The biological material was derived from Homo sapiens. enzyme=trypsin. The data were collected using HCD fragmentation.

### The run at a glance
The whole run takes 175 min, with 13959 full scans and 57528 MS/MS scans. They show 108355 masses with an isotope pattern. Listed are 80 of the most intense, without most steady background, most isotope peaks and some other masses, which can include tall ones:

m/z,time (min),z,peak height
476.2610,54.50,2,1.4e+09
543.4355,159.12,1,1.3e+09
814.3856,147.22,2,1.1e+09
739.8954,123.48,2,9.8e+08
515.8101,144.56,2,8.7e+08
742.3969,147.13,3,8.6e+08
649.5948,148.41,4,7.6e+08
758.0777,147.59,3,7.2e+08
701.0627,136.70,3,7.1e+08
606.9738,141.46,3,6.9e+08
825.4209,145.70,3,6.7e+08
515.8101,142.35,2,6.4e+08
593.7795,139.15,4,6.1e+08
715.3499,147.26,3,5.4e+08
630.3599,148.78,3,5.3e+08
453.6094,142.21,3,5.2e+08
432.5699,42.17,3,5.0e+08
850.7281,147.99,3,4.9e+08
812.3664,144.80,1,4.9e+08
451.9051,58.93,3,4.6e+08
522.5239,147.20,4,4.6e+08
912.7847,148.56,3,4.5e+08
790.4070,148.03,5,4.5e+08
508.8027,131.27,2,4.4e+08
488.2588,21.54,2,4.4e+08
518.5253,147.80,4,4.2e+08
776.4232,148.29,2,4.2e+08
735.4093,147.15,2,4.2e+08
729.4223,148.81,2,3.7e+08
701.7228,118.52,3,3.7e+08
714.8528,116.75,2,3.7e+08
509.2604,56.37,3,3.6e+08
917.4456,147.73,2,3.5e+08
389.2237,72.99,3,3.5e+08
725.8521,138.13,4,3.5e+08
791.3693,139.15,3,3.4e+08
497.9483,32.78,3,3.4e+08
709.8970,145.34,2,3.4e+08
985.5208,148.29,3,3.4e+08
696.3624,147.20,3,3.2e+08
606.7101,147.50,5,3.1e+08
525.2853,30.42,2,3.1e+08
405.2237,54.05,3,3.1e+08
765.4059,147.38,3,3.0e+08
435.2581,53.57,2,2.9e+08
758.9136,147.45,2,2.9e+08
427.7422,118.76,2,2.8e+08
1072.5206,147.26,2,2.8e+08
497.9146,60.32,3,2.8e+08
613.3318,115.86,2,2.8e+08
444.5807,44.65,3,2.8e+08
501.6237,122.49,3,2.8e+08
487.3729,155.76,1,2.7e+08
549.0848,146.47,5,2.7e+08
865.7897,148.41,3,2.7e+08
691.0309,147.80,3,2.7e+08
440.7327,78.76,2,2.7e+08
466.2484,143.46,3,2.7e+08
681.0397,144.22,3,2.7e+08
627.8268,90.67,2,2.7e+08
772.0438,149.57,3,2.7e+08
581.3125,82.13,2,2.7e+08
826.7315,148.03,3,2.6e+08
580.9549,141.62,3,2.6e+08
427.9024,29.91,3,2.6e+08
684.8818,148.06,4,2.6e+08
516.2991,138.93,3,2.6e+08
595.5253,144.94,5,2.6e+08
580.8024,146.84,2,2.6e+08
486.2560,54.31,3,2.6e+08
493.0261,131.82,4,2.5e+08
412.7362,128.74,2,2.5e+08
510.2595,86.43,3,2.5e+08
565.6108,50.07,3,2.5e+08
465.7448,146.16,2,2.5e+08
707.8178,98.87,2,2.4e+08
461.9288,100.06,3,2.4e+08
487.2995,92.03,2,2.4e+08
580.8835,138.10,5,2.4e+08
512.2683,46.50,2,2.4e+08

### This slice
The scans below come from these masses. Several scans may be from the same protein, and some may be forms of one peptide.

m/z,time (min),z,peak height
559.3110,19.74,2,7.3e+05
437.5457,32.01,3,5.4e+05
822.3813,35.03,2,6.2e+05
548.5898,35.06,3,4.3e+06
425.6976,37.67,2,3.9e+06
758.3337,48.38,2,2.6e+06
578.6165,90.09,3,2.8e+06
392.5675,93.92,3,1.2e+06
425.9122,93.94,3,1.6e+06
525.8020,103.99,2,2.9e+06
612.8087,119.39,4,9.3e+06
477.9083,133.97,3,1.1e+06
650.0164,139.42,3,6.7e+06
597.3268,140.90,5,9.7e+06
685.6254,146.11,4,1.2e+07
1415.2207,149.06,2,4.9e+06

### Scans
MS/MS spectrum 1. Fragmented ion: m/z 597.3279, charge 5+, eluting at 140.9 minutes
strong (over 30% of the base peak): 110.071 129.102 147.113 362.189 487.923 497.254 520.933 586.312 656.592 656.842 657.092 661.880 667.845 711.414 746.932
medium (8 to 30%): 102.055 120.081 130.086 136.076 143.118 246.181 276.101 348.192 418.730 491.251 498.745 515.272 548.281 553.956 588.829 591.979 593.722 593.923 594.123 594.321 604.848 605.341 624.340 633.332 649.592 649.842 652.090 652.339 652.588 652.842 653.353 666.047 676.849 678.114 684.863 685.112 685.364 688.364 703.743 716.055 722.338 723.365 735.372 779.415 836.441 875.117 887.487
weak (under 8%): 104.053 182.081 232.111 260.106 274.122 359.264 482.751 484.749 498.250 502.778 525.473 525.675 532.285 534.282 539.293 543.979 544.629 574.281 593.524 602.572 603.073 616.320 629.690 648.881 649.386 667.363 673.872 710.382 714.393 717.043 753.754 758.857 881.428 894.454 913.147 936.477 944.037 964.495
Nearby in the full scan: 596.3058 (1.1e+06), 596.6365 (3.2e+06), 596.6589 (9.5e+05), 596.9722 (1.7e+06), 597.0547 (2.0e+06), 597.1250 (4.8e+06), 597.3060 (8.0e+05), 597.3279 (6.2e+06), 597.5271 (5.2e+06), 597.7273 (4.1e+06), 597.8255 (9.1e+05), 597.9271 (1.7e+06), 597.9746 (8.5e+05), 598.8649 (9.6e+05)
Sequences that fit:
1) RINMAHLC[+57.0215]VIGSHAVNGVARIHSEIVK as its M+1 isotope, probability 0.99
From: Glycogen phosphorylase, brain form (PYGB, P11216)
Peak assignments: [(102.055, "immonium E"), (104.053, "immonium M"), (110.071, "immonium H"), (129.102, "y1-H2O"), (130.086, "y1-NH3"), (147.113, "y1"), (232.111, "internal C[+57.0215]V-CO"), (246.181, "y2"), (260.106, "internal C[+57.0215]V"), (274.122, "internal LC[+57.0215]"), (348.192, "y6-NH3++"), (359.264, "y3"), (362.189, "b6++"), (418.730, "b7++"), (497.254, "b13+++"), (498.250, "b4-NH3"), (498.745, "b8++"), (515.272, "b4"), (520.933, "b14+++"), (543.979, "y15+++"), (548.281, "b9++"), (553.956, "b15+++"), (586.312, "b5"), (593.524, "parent-H2O^5"), (593.722, "parent-NH3^5"), (593.923, "parent-NH3^5 M+1"), (594.123, "parent-NH3^5 M+2"), (594.321, "parent-NH3^5 M+3"), (629.690, "y18+++"), (633.332, "b11++"), (661.880, "y12++"), (667.845, "b12-H2O++"), (676.849, "b12++"), (711.414, "y13++"), (716.055, "y20+++"), (723.365, "b6"), (746.932, "y14++"), (753.754, "y21+++"), (875.117, "b24+++"), (887.487, "y17++"), (944.037, "y18++")]

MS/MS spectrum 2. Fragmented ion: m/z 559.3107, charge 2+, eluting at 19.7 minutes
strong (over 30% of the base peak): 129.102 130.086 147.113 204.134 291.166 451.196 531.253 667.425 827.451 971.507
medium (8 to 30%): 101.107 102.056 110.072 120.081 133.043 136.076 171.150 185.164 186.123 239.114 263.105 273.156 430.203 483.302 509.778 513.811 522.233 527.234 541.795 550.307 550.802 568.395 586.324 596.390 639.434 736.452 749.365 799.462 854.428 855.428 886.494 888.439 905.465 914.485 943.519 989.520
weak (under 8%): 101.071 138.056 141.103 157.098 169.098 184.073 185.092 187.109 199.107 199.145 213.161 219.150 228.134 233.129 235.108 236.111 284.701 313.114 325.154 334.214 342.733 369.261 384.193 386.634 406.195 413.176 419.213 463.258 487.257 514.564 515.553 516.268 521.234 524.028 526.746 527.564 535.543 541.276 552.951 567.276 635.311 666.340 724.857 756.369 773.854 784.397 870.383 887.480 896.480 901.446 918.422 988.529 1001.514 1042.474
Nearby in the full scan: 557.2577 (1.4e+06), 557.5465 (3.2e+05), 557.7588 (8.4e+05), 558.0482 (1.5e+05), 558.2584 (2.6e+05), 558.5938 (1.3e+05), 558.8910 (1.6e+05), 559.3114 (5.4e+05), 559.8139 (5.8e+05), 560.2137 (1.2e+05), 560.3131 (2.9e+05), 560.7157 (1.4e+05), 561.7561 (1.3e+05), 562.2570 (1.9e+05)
Sequences that fit:
1) VIRNIAC[+57.0215]SGK, probability 0.99
From: Glycogen phosphorylase, brain form (PYGB, P11216)
Peak assignments: [(101.107, "immonium K"), (129.102, "y1-H2O"), (130.086, "y1-NH3"), (133.043, "immonium C(cam)"), (147.113, "y1"), (185.164, "a2"), (186.123, "y2-H2O"), (187.109, "y2-NH3"), (204.134, "y2"), (213.161, "b2"), (228.134, "internal NI"), (273.156, "y3-H2O"), (291.166, "y3"), (334.214, "b6++"), (369.261, "b3"), (451.196, "y4"), (483.302, "b4"), (509.778, "y9++"), (522.233, "y5"), (550.307, "parent-H2O++"), (550.802, "parent-NH3++"), (568.395, "a5"), (596.390, "b5"), (635.311, "y6"), (639.434, "a6"), (667.425, "b6"), (749.365, "y7"), (799.462, "a7"), (827.451, "b7"), (886.494, "a8"), (888.439, "y8-NH3"), (896.480, "b8-H2O"), (905.465, "y8"), (914.485, "b8"), (943.519, "a9"), (971.507, "b9"), (1001.514, "y9-NH3")]

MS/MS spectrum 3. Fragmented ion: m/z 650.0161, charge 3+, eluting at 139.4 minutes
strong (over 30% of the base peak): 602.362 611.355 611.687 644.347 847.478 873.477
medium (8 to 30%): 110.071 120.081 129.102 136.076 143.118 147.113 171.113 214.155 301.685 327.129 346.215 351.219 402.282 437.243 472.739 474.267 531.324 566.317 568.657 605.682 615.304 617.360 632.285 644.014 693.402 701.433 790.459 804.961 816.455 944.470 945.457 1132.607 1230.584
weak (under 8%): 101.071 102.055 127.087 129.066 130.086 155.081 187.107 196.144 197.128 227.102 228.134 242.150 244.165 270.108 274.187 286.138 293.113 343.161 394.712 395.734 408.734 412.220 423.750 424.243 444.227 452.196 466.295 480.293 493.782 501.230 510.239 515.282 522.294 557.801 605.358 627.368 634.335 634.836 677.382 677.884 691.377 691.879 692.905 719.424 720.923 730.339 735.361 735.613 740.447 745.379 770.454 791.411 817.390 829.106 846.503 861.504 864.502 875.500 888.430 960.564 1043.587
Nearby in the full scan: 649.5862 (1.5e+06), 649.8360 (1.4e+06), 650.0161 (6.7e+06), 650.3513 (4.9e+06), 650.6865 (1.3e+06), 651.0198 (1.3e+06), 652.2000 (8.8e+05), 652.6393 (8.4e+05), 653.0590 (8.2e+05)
Sequences that fit:
1) QIS[+79.9663]VRGLAGLGDVAEVRK, probability 0.98
From: Glycogen phosphorylase, brain form (PYGB, P11216)
Peak assignments: [(101.071, "a1"), (102.055, "immonium E"), (129.066, "internal AG"), (129.102, "y1-H2O"), (130.086, "y1-NH3"), (143.118, "internal GL-CO"), (147.113, "y1"), (171.113, "internal GL"), (214.155, "a2"), (228.134, "internal GLG"), (242.150, "b2"), (286.138, "internal LGD"), (301.685, "y5++"), (343.161, "internal GLGD"), (351.219, "y6++"), (402.282, "y3"), (408.734, "y7++"), (437.243, "y8++"), (444.227, "b8-H2O++"), (472.739, "b9-H2O++"), (493.782, "y9++"), (522.294, "y10++"), (531.324, "y4"), (557.801, "b11-H2O++"), (602.362, "y5"), (605.358, "y12-H2O++"), (615.304, "b12-H2O++"), (617.360, "parent-H3PO4+++"), (644.014, "parent-H2O+++"), (644.347, "parent-NH3+++"), (701.433, "y6"), (720.923, "y14++"), (770.454, "y15++"), (804.961, "y16-H3PO4++"), (816.455, "y7"), (817.390, "b7-NH3"), (861.504, "y17-H3PO4++"), (864.502, "b9-H3PO4"), (873.477, "y8"), (888.430, "b8-NH3"), (944.470, "b9-H2O"), (945.457, "b9-NH3"), (1043.587, "y10"), (1230.584, "b12-NH3")]

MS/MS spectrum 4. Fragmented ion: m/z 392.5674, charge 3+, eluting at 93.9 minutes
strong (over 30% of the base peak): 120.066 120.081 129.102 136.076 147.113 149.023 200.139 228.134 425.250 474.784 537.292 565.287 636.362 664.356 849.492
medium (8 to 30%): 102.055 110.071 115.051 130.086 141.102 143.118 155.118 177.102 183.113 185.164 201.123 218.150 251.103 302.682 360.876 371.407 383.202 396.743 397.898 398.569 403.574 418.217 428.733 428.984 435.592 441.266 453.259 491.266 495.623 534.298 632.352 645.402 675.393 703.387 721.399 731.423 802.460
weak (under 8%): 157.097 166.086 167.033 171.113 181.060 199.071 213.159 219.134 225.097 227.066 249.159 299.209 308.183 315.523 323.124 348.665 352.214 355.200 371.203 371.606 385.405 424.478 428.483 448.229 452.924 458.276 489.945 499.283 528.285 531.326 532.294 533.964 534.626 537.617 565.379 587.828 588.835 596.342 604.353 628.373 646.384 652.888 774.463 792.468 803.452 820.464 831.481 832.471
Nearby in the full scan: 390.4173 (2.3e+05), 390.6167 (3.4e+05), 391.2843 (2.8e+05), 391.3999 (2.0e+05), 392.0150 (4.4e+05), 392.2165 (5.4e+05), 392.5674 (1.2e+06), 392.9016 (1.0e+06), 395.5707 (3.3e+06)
Sequences that fit:
1) GGLVGFSRALAK, probability 0.99
From: 3-oxoacyl-[acyl-carrier-protein] reductase (CBR4, Q8N4T8)
Peak assignments: [(115.051, "b2"), (120.081, "immonium F"), (129.102, "y1-H2O"), (130.086, "y1-NH3"), (147.113, "y1"), (200.139, "a3"), (201.123, "y2-NH3"), (218.150, "y2"), (228.134, "b3"), (396.743, "y7++"), (425.250, "y8++"), (448.229, "internal GFSR"), (474.784, "y9++"), (531.326, "y10++"), (628.373, "y6-NH3"), (645.402, "y6"), (774.463, "y7-H2O"), (792.468, "y7"), (831.481, "y8-H2O"), (832.471, "y8-NH3"), (849.492, "y8")]

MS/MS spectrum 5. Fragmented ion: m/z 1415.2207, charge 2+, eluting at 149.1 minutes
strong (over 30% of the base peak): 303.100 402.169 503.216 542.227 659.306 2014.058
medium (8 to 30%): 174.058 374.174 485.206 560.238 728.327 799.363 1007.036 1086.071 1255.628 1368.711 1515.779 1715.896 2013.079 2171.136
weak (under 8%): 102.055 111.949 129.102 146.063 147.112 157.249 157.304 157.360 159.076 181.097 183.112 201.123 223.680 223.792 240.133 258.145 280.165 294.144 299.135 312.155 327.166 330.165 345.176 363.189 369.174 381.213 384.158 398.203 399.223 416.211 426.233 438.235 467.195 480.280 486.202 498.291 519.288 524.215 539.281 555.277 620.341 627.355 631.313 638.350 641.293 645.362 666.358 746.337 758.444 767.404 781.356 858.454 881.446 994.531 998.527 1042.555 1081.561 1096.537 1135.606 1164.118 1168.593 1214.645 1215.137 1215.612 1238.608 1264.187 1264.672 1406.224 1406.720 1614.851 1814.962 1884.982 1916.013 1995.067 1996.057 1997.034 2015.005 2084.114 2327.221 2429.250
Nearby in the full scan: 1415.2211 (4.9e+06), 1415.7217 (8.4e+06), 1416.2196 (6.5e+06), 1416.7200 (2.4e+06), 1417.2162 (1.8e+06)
Sequences that fit:
1) [+42.0106]-MEVTGVSAPTVTVFISSSLNTFRSEK, probability 0.99
From: Tubulin-folding cofactor B (TBCB, Q99426)
Peak assignments: [(102.055, "immonium E"), (129.102, "y1-H2O"), (146.063, "a1"), (147.112, "y1"), (159.076, "internal TG"), (174.058, "b1"), (183.112, "internal VT-H2O"), (201.123, "internal VT"), (258.145, "y2-H2O"), (303.100, "b2"), (312.155, "internal EVT-H2O"), (330.165, "internal EVT"), (345.176, "y3-H2O"), (363.189, "y3"), (374.174, "a3"), (384.158, "b3-H2O"), (399.223, "internal PTVT"), (402.169, "b3"), (416.211, "internal SLNT"), (485.206, "b4-H2O"), (498.291, "internal PTVTV"), (503.216, "b4"), (519.288, "y4"), (542.227, "b5-H2O"), (560.238, "b5"), (631.313, "a6"), (641.293, "b6-H2O"), (645.362, "internal PTVTVF"), (659.306, "b6"), (666.358, "y5"), (728.327, "b7-H2O"), (746.337, "b7"), (767.404, "y6"), (799.363, "b8-H2O"), (858.454, "y15++"), (881.446, "y7"), (994.531, "y8"), (998.527, "y18-NH3++"), (1007.036, "y18++"), (1042.555, "y19++"), (1081.561, "y9"), (1086.071, "y20++"), (1096.537, "b11-H2O"), (1135.606, "y21++"), (1164.118, "y22++"), (1168.593, "y10"), (1214.645, "y23++"), (1215.137, "y23++ M+1"), (1238.608, "y11-NH3"), (1255.628, "y11"), (1368.711, "y12"), (1406.224, "parent-H2O++"), (1406.720, "parent-H2O++ M+1"), (1515.779, "y13"), (1614.851, "y14"), (1715.896, "y15"), (1814.962, "y16"), (1916.013, "y17"), (1995.067, "y18-H2O"), (1996.057, "y18-H2O M+1"), (2013.079, "y18"), (2084.114, "y19"), (2171.136, "y20"), (2327.221, "y22")]

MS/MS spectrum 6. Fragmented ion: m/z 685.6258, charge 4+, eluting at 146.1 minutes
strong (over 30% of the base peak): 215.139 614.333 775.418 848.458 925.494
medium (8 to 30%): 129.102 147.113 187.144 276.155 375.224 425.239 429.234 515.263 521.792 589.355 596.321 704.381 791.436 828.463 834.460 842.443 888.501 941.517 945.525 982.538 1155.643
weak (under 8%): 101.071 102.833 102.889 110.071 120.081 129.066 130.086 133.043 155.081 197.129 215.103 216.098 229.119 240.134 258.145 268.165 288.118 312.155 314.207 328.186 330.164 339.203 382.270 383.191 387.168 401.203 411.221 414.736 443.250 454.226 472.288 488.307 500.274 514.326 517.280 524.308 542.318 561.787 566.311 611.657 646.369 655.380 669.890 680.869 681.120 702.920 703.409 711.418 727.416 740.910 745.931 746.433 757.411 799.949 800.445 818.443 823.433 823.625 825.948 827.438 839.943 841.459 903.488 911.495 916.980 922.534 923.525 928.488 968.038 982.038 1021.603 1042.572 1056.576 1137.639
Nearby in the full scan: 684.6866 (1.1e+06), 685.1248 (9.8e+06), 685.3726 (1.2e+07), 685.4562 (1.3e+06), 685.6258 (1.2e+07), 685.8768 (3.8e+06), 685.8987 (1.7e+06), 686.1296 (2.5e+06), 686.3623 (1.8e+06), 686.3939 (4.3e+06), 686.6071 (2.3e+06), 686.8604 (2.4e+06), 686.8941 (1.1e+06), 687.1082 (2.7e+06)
Sequences that fit:
1) TNGITPRRWLLLC[+57.0215]NPGLADTIVEK as its M+2 isotope, probability 0.99
From: Glycogen phosphorylase, brain form (PYGB, P11216)
Peak assignments: [(129.102, "y1-H2O"), (130.086, "y1-NH3"), (133.043, "immonium C(cam)"), (147.113, "y1"), (216.098, "b2"), (258.145, "y2-H2O"), (268.165, "internal PGL"), (276.155, "y2"), (288.118, "internal ADT"), (312.155, "internal DTI-H2O"), (314.207, "internal TIV"), (330.164, "internal DTI"), (339.203, "internal PGLA"), (375.224, "y3"), (401.203, "internal LADT"), (429.234, "internal DTIV"), (443.250, "internal TIVE"), (454.226, "internal PGLAD"), (488.307, "y4"), (521.792, "y10++"), (589.355, "y5"), (646.369, "b11-NH3++"), (680.869, "parent-NH3++++"), (681.120, "parent-NH3++++ M+1"), (704.381, "y6"), (711.418, "b12++"), (757.411, "y7-H2O"), (775.418, "y7"), (791.436, "b13++"), (839.943, "b14-NH3++"), (848.458, "b14++"), (888.501, "y8"), (916.980, "b16-NH3++"), (925.494, "b16++"), (945.525, "y9"), (982.038, "b17++"), (982.538, "b17++ M+1"), (1042.572, "y10")]

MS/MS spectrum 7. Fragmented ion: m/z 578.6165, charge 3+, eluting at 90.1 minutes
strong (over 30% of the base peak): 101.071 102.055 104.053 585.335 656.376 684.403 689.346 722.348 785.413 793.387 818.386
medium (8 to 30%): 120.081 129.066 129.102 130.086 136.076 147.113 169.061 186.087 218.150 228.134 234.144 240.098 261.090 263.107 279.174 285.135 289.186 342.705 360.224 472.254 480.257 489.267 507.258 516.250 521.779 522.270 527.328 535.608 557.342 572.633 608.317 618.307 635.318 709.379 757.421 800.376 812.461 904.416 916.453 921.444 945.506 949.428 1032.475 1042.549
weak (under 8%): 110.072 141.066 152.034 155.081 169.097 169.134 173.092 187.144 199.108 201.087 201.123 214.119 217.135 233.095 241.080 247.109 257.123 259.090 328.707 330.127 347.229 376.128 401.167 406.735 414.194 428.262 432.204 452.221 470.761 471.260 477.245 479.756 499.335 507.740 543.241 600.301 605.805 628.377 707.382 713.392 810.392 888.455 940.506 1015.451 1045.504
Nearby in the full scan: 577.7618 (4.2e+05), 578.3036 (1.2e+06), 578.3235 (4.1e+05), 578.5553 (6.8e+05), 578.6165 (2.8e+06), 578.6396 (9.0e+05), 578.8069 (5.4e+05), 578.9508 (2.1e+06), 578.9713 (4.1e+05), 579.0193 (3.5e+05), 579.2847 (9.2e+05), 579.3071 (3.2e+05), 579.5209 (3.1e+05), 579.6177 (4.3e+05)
Sequences that fit:
1) LRSAVEEMEAEEAAAK, probability 0.99
From: Dickkopf-related protein 3 (DKK3, Q9UBP4)
Peak assignments: [(102.055, "immonium E"), (104.053, "immonium M"), (129.102, "y1-H2O"), (130.086, "y1-NH3"), (147.113, "y1"), (201.123, "y2-NH3"), (214.119, "internal AAA"), (218.150, "y2"), (289.186, "y3"), (330.127, "internal EAE"), (360.224, "y4"), (401.167, "internal AEEA"), (428.262, "b4"), (471.260, "y5-H2O"), (489.267, "y5"), (499.335, "a5"), (527.328, "b5"), (600.301, "y6-H2O"), (618.307, "y6"), (628.377, "a6"), (656.376, "b6"), (689.346, "y7"), (757.421, "a7"), (785.413, "b7"), (800.376, "y8-H2O"), (818.386, "y8"), (888.455, "a8"), (916.453, "b8"), (949.428, "y9"), (1045.504, "b9")]

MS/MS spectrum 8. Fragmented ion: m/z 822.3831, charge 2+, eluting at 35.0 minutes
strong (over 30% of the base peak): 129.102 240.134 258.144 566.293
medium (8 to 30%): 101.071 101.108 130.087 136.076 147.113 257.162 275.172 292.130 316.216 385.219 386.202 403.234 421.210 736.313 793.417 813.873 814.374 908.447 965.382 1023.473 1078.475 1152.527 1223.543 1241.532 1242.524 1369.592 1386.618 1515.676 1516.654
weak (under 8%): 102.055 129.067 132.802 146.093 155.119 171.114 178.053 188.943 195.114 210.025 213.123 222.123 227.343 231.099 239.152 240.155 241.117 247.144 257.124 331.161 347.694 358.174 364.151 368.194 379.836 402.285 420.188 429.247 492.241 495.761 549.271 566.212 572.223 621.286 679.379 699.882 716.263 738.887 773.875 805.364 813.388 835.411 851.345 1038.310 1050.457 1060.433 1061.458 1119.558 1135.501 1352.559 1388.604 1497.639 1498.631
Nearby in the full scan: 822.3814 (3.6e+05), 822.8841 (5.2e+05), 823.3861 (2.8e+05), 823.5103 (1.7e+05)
Sequences that fit:
1) KEYAEDDNIYQQK, probability 0.99
From: Ubiquitin thioesterase OTUB1 (OTUB1, Q96FW1)
Peak assignments: [(101.071, "immonium Q"), (101.108, "a1"), (102.055, "immonium E"), (129.102, "y1-H2O"), (130.087, "y1-NH3"), (136.076, "immonium Y"), (147.113, "y1"), (240.134, "b2-H2O"), (241.117, "b2-NH3"), (257.124, "internal QQ"), (257.162, "y2-H2O"), (258.144, "b2"), (275.172, "y2"), (292.130, "internal YQ"), (364.151, "internal EYA"), (385.219, "y3-H2O"), (386.202, "y3-NH3"), (403.234, "y3"), (420.188, "internal YQQ"), (421.210, "b3"), (492.241, "b4"), (549.271, "y4-NH3"), (566.293, "y4"), (621.286, "b5"), (679.379, "y5"), (736.313, "b6"), (793.417, "y6"), (813.388, "parent-H2O++"), (813.873, "parent-NH3++"), (814.374, "parent-NH3++ M+1"), (851.345, "b7"), (908.447, "y7"), (965.382, "b8"), (1023.473, "y8"), (1061.458, "b9-NH3"), (1078.475, "b9"), (1135.501, "y9-NH3"), (1152.527, "y9"), (1223.543, "y10"), (1241.532, "b10"), (1352.559, "b11-NH3"), (1369.592, "b11"), (1386.618, "y11"), (1497.639, "b12"), (1498.631, "y12-NH3"), (1515.676, "y12")]

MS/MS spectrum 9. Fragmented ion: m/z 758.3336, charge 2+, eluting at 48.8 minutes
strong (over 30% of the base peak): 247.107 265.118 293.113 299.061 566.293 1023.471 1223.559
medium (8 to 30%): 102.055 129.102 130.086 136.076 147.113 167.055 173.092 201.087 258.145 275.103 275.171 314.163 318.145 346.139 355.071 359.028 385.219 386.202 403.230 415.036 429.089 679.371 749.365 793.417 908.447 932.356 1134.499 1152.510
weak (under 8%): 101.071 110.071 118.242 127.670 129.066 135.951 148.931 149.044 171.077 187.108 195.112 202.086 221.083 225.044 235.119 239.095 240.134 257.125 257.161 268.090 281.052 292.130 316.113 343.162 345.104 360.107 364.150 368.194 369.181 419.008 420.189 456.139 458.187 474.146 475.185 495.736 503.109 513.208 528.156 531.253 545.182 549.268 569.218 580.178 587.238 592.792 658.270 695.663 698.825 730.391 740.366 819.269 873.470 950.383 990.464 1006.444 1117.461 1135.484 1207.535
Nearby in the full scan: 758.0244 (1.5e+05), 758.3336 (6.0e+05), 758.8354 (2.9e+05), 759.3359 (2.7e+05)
Relative to scan 8, this peptide measures about 128.10 Da lighter. Recurring here: scan 8's y3, y4, y5, y6, y7, y8, y9 and y10. Shifted by that mass: scan 8's b3 to 293.113 (b2 here), b4 to 364.150 (b3 here), b9 to 950.383 (b8 here).
Sequences that fit:
1) EYAEDDNIYQQK, probability 0.99
From: Ubiquitin thioesterase OTUB1 (OTUB1, Q96FW1)
Peak assignments: [(101.071, "immonium Q"), (102.055, "a1"), (129.102, "y1-H2O"), (130.086, "y1-NH3"), (136.076, "immonium Y"), (147.113, "y1"), (173.092, "internal AE-CO"), (201.087, "internal AE"), (257.125, "internal QQ"), (257.161, "y2-H2O"), (258.145, "y2-NH3"), (265.118, "a2"), (275.103, "b2-H2O"), (275.171, "y2"), (292.130, "internal YQ"), (293.113, "b2"), (316.113, "internal AED"), (343.162, "internal DNI"), (345.104, "internal DDN"), (346.139, "b3-H2O"), (364.150, "b3"), (385.219, "y3-H2O"), (386.202, "y3-NH3"), (403.230, "y3"), (420.189, "internal YQQ"), (458.187, "internal DDNI"), (474.146, "internal EDDN"), (475.185, "b4-H2O"), (549.268, "y4-NH3"), (566.293, "y4"), (679.371, "y5"), (793.417, "y6"), (819.269, "b7-H2O"), (908.447, "y7"), (932.356, "b8-H2O"), (950.383, "b8"), (1006.444, "y8-NH3"), (1023.471, "y8"), (1134.499, "y9-H2O"), (1135.484, "y9-NH3"), (1152.510, "y9"), (1223.559, "y10")]

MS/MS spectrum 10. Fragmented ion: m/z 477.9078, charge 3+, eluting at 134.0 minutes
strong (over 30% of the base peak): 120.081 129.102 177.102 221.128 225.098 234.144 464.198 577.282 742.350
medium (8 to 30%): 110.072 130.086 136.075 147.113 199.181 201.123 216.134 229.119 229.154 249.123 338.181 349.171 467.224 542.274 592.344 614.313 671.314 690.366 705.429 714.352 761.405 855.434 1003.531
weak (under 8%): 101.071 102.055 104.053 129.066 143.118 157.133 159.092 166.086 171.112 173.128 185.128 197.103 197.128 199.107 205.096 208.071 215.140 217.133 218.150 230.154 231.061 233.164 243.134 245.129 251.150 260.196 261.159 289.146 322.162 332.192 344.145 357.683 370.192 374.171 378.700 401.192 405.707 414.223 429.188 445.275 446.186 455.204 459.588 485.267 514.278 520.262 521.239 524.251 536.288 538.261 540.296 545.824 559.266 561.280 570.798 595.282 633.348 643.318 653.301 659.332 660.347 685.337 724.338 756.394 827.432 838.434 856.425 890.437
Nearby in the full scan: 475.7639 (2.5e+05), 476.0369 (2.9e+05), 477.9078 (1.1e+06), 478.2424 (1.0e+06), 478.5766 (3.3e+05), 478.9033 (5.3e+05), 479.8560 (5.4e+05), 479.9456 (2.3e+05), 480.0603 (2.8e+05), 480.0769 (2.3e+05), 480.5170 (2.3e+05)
Sequences that fit:
1) GFSHLEALLDDSK, probability 0.99
From: Ubiquitin thioesterase OTUB1 (OTUB1, Q96FW1)
Peak assignments: [(102.055, "immonium E"), (110.072, "immonium H"), (120.081, "immonium F"), (129.102, "y1-H2O"), (130.086, "y1-NH3"), (147.113, "y1"), (157.133, "internal AL-CO"), (166.086, "y3-H2O++"), (177.102, "a2"), (185.128, "internal AL"), (197.103, "internal SH-CO"), (201.123, "internal LD-CO"), (205.096, "b2"), (215.140, "internal LE-CO"), (216.134, "y2-H2O"), (225.098, "internal SH"), (229.119, "internal LD"), (231.061, "internal DD"), (234.144, "y2"), (243.134, "internal LE"), (251.150, "internal HL"), (289.146, "y5++"), (338.181, "internal SHL"), (344.145, "internal LDD"), (349.171, "y3"), (401.192, "a4"), (429.188, "b4"), (446.186, "y4-H2O"), (464.198, "y4"), (467.224, "internal SHLE"), (514.278, "a5"), (542.274, "b5"), (559.266, "y5-H2O"), (570.798, "y10++"), (577.282, "y5"), (614.313, "y11++"), (643.318, "a6"), (653.301, "b6-H2O"), (671.314, "b6"), (690.366, "y6"), (714.352, "a7"), (724.338, "b7-H2O"), (742.350, "b7"), (761.405, "y7"), (855.434, "b8"), (890.437, "y8"), (1003.531, "y9")]

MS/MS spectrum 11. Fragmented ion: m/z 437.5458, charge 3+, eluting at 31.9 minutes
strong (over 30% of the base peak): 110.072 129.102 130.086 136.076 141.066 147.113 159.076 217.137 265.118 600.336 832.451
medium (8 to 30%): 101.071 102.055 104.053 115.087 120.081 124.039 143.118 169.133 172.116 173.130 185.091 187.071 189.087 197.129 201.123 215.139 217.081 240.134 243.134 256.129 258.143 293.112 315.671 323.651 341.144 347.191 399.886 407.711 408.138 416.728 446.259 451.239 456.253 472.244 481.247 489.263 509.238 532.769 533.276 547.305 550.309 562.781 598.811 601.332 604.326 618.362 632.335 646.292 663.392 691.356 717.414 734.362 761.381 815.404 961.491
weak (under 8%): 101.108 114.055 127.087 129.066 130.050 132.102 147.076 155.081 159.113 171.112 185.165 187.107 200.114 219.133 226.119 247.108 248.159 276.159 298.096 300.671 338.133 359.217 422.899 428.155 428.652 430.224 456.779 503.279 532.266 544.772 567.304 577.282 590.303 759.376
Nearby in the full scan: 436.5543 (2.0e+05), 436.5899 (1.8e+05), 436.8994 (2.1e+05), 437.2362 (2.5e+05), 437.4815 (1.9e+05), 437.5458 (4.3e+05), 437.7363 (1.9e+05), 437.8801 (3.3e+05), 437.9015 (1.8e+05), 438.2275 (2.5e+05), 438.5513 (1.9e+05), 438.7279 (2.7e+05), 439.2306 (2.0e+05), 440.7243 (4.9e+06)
Sequences that fit:
1) GEYEDVSRVEK, probability 0.99
From: Tubulin-folding cofactor B (TBCB, Q99426)
Peak assignments: [(101.108, "immonium K"), (102.055, "immonium E"), (129.102, "y1-H2O"), (130.086, "y1-NH3"), (136.076, "immonium Y"), (147.113, "y1"), (159.076, "a2"), (187.071, "b2"), (258.143, "y2-H2O"), (276.159, "y2"), (300.671, "y5-H2O++"), (359.217, "y6++"), (408.138, "internal YED"), (416.728, "y7++"), (472.244, "y8-H2O++"), (481.247, "y8++"), (509.238, "b9-H2O++"), (562.781, "y9++"), (600.336, "y5-H2O"), (601.332, "y5-NH3"), (618.362, "y5"), (717.414, "y6"), (832.451, "y7"), (961.491, "y8")]

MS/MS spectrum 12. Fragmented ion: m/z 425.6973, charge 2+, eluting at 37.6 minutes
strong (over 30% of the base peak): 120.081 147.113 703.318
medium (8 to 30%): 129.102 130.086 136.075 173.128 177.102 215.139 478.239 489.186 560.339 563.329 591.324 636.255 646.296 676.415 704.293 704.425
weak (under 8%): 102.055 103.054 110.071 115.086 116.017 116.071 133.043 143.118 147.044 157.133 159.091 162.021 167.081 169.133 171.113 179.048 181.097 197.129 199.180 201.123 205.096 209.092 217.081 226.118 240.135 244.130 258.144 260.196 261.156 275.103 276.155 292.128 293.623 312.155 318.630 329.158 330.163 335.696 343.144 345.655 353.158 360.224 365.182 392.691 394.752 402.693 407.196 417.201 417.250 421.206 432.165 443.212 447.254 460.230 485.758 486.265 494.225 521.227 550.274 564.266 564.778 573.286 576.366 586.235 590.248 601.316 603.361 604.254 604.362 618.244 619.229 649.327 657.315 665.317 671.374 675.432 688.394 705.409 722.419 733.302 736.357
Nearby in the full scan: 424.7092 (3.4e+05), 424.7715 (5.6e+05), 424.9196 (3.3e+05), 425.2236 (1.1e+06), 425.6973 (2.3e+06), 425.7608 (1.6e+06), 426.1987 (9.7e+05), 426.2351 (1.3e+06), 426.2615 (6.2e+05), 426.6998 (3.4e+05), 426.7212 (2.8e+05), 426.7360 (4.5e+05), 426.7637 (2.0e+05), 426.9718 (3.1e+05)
Sequences that fit:
1) FGC[+57.0215]RDPV, probability 0.99
From: Glycogen phosphorylase, brain form (PYGB, P11216) (or a close relative)
Peak assignments: [(120.081, "immonium F"), (133.043, "immonium C(cam)"), (177.102, "a2"), (197.129, "y2-H2O"), (205.096, "b2"), (215.139, "y2"), (312.155, "y3-H2O"), (318.630, "b5++"), (330.163, "y3"), (432.165, "internal C[+57.0215]RD"), (486.265, "y4"), (489.186, "internal GC[+57.0215]RD"), (521.227, "b4"), (618.244, "b5-H2O"), (619.229, "b5-NH3"), (636.255, "b5"), (646.296, "y5"), (703.318, "y6"), (733.302, "b6")]

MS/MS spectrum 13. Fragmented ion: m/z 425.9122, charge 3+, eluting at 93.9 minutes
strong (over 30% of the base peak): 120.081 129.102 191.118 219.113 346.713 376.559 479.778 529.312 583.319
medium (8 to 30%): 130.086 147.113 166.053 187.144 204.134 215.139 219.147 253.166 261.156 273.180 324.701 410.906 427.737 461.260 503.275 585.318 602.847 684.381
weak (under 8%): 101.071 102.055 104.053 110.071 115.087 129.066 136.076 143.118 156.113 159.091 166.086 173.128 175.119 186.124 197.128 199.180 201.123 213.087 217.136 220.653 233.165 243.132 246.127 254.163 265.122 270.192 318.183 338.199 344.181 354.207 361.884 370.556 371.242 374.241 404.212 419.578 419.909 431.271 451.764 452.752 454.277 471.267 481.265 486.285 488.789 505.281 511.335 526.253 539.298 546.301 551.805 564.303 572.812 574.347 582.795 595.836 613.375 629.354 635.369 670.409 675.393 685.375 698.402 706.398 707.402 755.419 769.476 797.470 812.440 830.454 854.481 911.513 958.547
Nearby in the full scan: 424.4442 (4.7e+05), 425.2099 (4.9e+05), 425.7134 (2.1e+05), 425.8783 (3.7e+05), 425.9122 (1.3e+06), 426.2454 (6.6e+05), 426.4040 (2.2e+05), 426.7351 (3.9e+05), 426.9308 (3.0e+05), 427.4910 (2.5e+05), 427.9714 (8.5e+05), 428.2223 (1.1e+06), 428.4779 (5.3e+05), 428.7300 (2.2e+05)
Sequences that fit:
1) AFVPRTVMIGGK, probability 0.99
From: Glycogen phosphorylase, brain form (PYGB, P11216)
Peak assignments: [(104.053, "immonium M"), (120.081, "immonium F"), (129.102, "y1-H2O"), (130.086, "y1-NH3"), (147.113, "y1"), (173.128, "internal TV-CO"), (186.124, "y2-H2O"), (191.118, "a2"), (197.128, "internal VP"), (201.123, "internal TV"), (204.134, "y2"), (219.113, "b2"), (254.163, "internal PR"), (261.156, "y3"), (318.183, "b3"), (374.241, "y4"), (419.909, "parent-H2O+++"), (454.277, "internal VPRT"), (471.267, "y9-NH3++"), (479.778, "y9++"), (505.281, "y5"), (529.312, "y10++"), (585.318, "internal PRTVM"), (602.847, "y11++"), (698.402, "internal PRTVMI"), (958.547, "y9")]

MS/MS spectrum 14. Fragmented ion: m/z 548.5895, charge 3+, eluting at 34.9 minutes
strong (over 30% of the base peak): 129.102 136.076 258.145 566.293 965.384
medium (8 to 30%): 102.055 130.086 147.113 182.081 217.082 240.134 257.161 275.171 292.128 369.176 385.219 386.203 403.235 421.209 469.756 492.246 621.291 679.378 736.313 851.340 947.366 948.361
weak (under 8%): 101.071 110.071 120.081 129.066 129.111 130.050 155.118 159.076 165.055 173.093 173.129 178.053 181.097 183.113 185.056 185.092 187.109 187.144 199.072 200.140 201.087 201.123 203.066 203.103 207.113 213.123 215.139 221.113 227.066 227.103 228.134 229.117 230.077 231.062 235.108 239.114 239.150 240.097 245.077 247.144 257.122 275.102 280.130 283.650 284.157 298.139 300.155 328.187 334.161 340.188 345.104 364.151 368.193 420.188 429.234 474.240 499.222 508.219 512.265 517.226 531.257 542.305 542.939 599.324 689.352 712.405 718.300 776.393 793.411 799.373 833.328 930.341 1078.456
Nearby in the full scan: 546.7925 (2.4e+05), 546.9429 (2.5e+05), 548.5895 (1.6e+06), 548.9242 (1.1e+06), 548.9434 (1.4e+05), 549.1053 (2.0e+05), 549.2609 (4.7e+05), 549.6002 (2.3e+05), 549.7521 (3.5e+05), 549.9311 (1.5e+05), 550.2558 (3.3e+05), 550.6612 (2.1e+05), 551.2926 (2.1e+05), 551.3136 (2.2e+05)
Same neutral mass as scan 8, in a different charge state and at about the same time. Recurring here: that scan's b5, b6, b7, b8, y1, y2, y4 and y5.
Sequences that fit:
1) KEYAEDDNIYQQK, probability 0.99
From: Ubiquitin thioesterase OTUB1 (OTUB1, Q96FW1)
Peak assignments: [(101.071, "immonium Q"), (102.055, "immonium E"), (129.102, "y1-H2O"), (130.086, "y1-NH3"), (136.076, "immonium Y"), (147.113, "y1"), (173.093, "internal AE-CO"), (200.140, "internal NI-CO"), (201.087, "internal AE"), (203.066, "internal DD-CO"), (207.113, "internal YA-CO"), (217.082, "internal ED-CO"), (227.066, "internal ED-H2O"), (228.134, "internal NI"), (230.077, "internal DN"), (231.062, "internal DD"), (235.108, "internal YA"), (240.134, "b2-H2O"), (245.077, "internal ED"), (257.122, "internal QQ"), (257.161, "y2-H2O"), (258.145, "b2"), (275.171, "y2"), (283.650, "y4++"), (292.128, "internal YQ"), (340.188, "y5++"), (345.104, "internal DDN"), (364.151, "internal EYA"), (385.219, "y3-H2O"), (386.203, "y3-NH3"), (420.188, "internal YQQ"), (421.209, "b3"), (492.246, "b4"), (566.293, "y4"), (621.291, "b5"), (679.378, "y5"), (718.300, "b6-H2O"), (736.313, "b6"), (776.393, "y6-NH3"), (833.328, "b7-H2O"), (851.340, "b7"), (947.366, "b8-H2O"), (948.361, "b8-NH3"), (965.384, "b8")]

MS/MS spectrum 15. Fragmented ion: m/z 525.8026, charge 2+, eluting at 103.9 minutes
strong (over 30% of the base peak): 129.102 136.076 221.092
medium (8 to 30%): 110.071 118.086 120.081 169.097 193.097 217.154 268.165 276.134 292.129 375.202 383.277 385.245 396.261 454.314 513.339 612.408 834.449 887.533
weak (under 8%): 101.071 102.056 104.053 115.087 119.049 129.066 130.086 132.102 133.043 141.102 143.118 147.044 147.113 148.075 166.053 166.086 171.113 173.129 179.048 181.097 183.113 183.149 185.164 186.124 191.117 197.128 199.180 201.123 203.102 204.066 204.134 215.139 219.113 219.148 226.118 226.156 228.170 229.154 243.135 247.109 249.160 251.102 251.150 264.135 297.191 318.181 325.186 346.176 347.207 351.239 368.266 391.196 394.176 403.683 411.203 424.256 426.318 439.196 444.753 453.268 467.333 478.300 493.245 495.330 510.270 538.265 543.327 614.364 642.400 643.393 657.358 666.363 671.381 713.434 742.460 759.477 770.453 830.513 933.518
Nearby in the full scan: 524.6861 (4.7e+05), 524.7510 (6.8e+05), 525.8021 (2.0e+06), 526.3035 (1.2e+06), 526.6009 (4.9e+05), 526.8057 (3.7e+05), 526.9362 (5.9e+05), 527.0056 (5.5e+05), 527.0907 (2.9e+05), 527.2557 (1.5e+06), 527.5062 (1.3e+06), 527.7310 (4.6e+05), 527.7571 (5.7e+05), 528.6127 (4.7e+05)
Sequences that fit:
1) YGAFVKPAVV, probability 0.99
From: Tubulin-folding cofactor B (TBCB, Q99426)
Peak assignments: [(101.071, "internal GA-CO"), (118.086, "y1"), (120.081, "immonium F"), (129.066, "internal GA"), (136.076, "immonium Y"), (141.102, "internal PA-CO"), (143.118, "internal AV-CO"), (169.097, "internal PA"), (171.113, "internal AV"), (191.117, "internal AF-CO"), (193.097, "a2"), (217.154, "y2"), (219.113, "internal AF"), (221.092, "b2"), (226.156, "internal KP"), (228.170, "internal VK"), (264.135, "a3"), (268.165, "internal PAV"), (276.134, "internal GAF"), (292.129, "b3"), (297.191, "internal KPA"), (318.181, "internal AFV"), (375.202, "internal GAFV"), (385.245, "y4"), (396.261, "internal VKPA"), (411.203, "a4"), (439.196, "b4"), (510.270, "a5"), (513.339, "y5"), (538.265, "b5"), (612.408, "y6"), (666.363, "b6"), (759.477, "y7"), (830.513, "y8"), (834.449, "b8"), (887.533, "y9"), (933.518, "b9")]

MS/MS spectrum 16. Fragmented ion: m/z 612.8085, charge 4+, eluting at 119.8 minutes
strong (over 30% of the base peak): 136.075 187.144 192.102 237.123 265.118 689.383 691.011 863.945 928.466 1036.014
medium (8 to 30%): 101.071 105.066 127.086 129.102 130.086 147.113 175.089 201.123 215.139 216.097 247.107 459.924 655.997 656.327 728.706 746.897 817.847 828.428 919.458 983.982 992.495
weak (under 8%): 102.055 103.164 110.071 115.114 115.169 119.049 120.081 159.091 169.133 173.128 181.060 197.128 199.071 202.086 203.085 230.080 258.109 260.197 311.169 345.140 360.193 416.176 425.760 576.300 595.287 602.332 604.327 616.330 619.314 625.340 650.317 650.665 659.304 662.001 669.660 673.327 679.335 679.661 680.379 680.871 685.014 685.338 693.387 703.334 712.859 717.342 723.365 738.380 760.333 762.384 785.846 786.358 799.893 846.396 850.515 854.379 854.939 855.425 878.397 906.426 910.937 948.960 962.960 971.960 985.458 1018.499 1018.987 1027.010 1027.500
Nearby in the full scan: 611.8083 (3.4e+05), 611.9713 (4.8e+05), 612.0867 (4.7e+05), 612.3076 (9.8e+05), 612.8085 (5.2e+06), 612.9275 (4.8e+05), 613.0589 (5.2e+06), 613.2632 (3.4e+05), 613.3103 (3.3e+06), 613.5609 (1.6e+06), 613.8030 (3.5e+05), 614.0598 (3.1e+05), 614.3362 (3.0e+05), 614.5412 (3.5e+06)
Sequences that fit:
1) YTISQEAYDQRQDTVRSFLK, probability 0.99
From: Tubulin-folding cofactor B (TBCB, Q99426)
Peak assignments: [(101.071, "immonium Q"), (102.055, "immonium E"), (120.081, "immonium F"), (129.102, "y1-H2O"), (130.086, "y1-NH3"), (136.075, "immonium Y"), (147.113, "y1"), (173.128, "internal IS-CO"), (187.144, "internal TI-CO"), (197.128, "internal TI-H2O"), (201.123, "internal IS"), (215.139, "internal TI"), (216.097, "internal SQ"), (237.123, "a2"), (247.107, "b2-H2O"), (258.109, "internal QE"), (260.197, "y2"), (265.118, "b2"), (345.140, "internal SQE"), (360.193, "b3-H2O"), (416.176, "internal SQEA"), (425.760, "y7++"), (459.924, "y11+++"), (576.300, "y14+++"), (619.314, "y15+++"), (662.001, "y16+++"), (680.379, "y11-H2O++"), (680.871, "y11-NH3++"), (689.383, "y11++"), (691.011, "y17+++"), (728.706, "y18+++"), (738.380, "y12-NH3++"), (746.897, "y12++"), (762.384, "y19+++"), (828.428, "y13++"), (850.515, "y7"), (854.939, "y14-H2O++"), (855.425, "y14-NH3++"), (863.945, "y14++"), (919.458, "y15-H2O++"), (928.466, "y15++"), (983.982, "y16-NH3++"), (992.495, "y16++"), (1027.010, "y17-H2O++"), (1027.500, "y17-NH3++"), (1036.014, "y17++")]

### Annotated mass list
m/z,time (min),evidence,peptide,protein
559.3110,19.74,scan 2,VIRNIAC[+57.0215]SGK,PYGB
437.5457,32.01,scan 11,GEYEDVSRVEK,TBCB
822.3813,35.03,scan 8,KEYAEDDNIYQQK,OTUB1
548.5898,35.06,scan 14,KEYAEDDNIYQQK,OTUB1
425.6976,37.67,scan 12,FGC[+57.0215]RDPV,PYGB (or a close relative)
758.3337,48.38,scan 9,EYAEDDNIYQQK,OTUB1
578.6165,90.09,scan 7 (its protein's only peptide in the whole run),LRSAVEEMEAEEAAAK,DKK3 (rests on one peptide)
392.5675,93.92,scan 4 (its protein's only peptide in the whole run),GGLVGFSRALAK,CBR4 (rests on one peptide)
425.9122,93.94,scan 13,AFVPRTVMIGGK,PYGB
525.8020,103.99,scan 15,YGAFVKPAVV,TBCB
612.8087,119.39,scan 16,YTISQEAYDQRQDTVRSFLK,TBCB
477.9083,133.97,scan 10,GFSHLEALLDDSK,OTUB1
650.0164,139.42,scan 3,QIS[+79.9663]VRGLAGLGDVAEVRK,PYGB
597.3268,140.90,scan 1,RINMAHLC[+57.0215]VIGSHAVNGVARIHSEIVK as its M+1 isotope,PYGB
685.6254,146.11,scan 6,TNGITPRRWLLLC[+57.0215]NPGLADTIVEK as its M+2 isotope,PYGB
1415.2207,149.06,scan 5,[+42.0106]-MEVTGVSAPTVTVFISSSLNTFRSEK,TBCB

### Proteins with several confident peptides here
- Scans 1, 2, 3, 6, 12 and 13: 6 peptides of Glycogen phosphorylase, brain form (PYGB, P11216). These scans cover residues 13-30, 317-323, 439-465, 484-507, 598-609 and 802-811 of its 843 residues. 1 of the peptides could also come from a close relative.
- Scans 5, 11, 15 and 16: 4 peptides of Tubulin-folding cofactor B (TBCB, Q99426). These scans cover residues 1-26, 96-126 and 220-229 of its 244 residues.
- Scans 8, 9, 10 and 14: 3 peptides of Ubiquitin thioesterase OTUB1 (OTUB1, Q96FW1). These scans cover residues 59-71 and 97-109 of its 271 residues.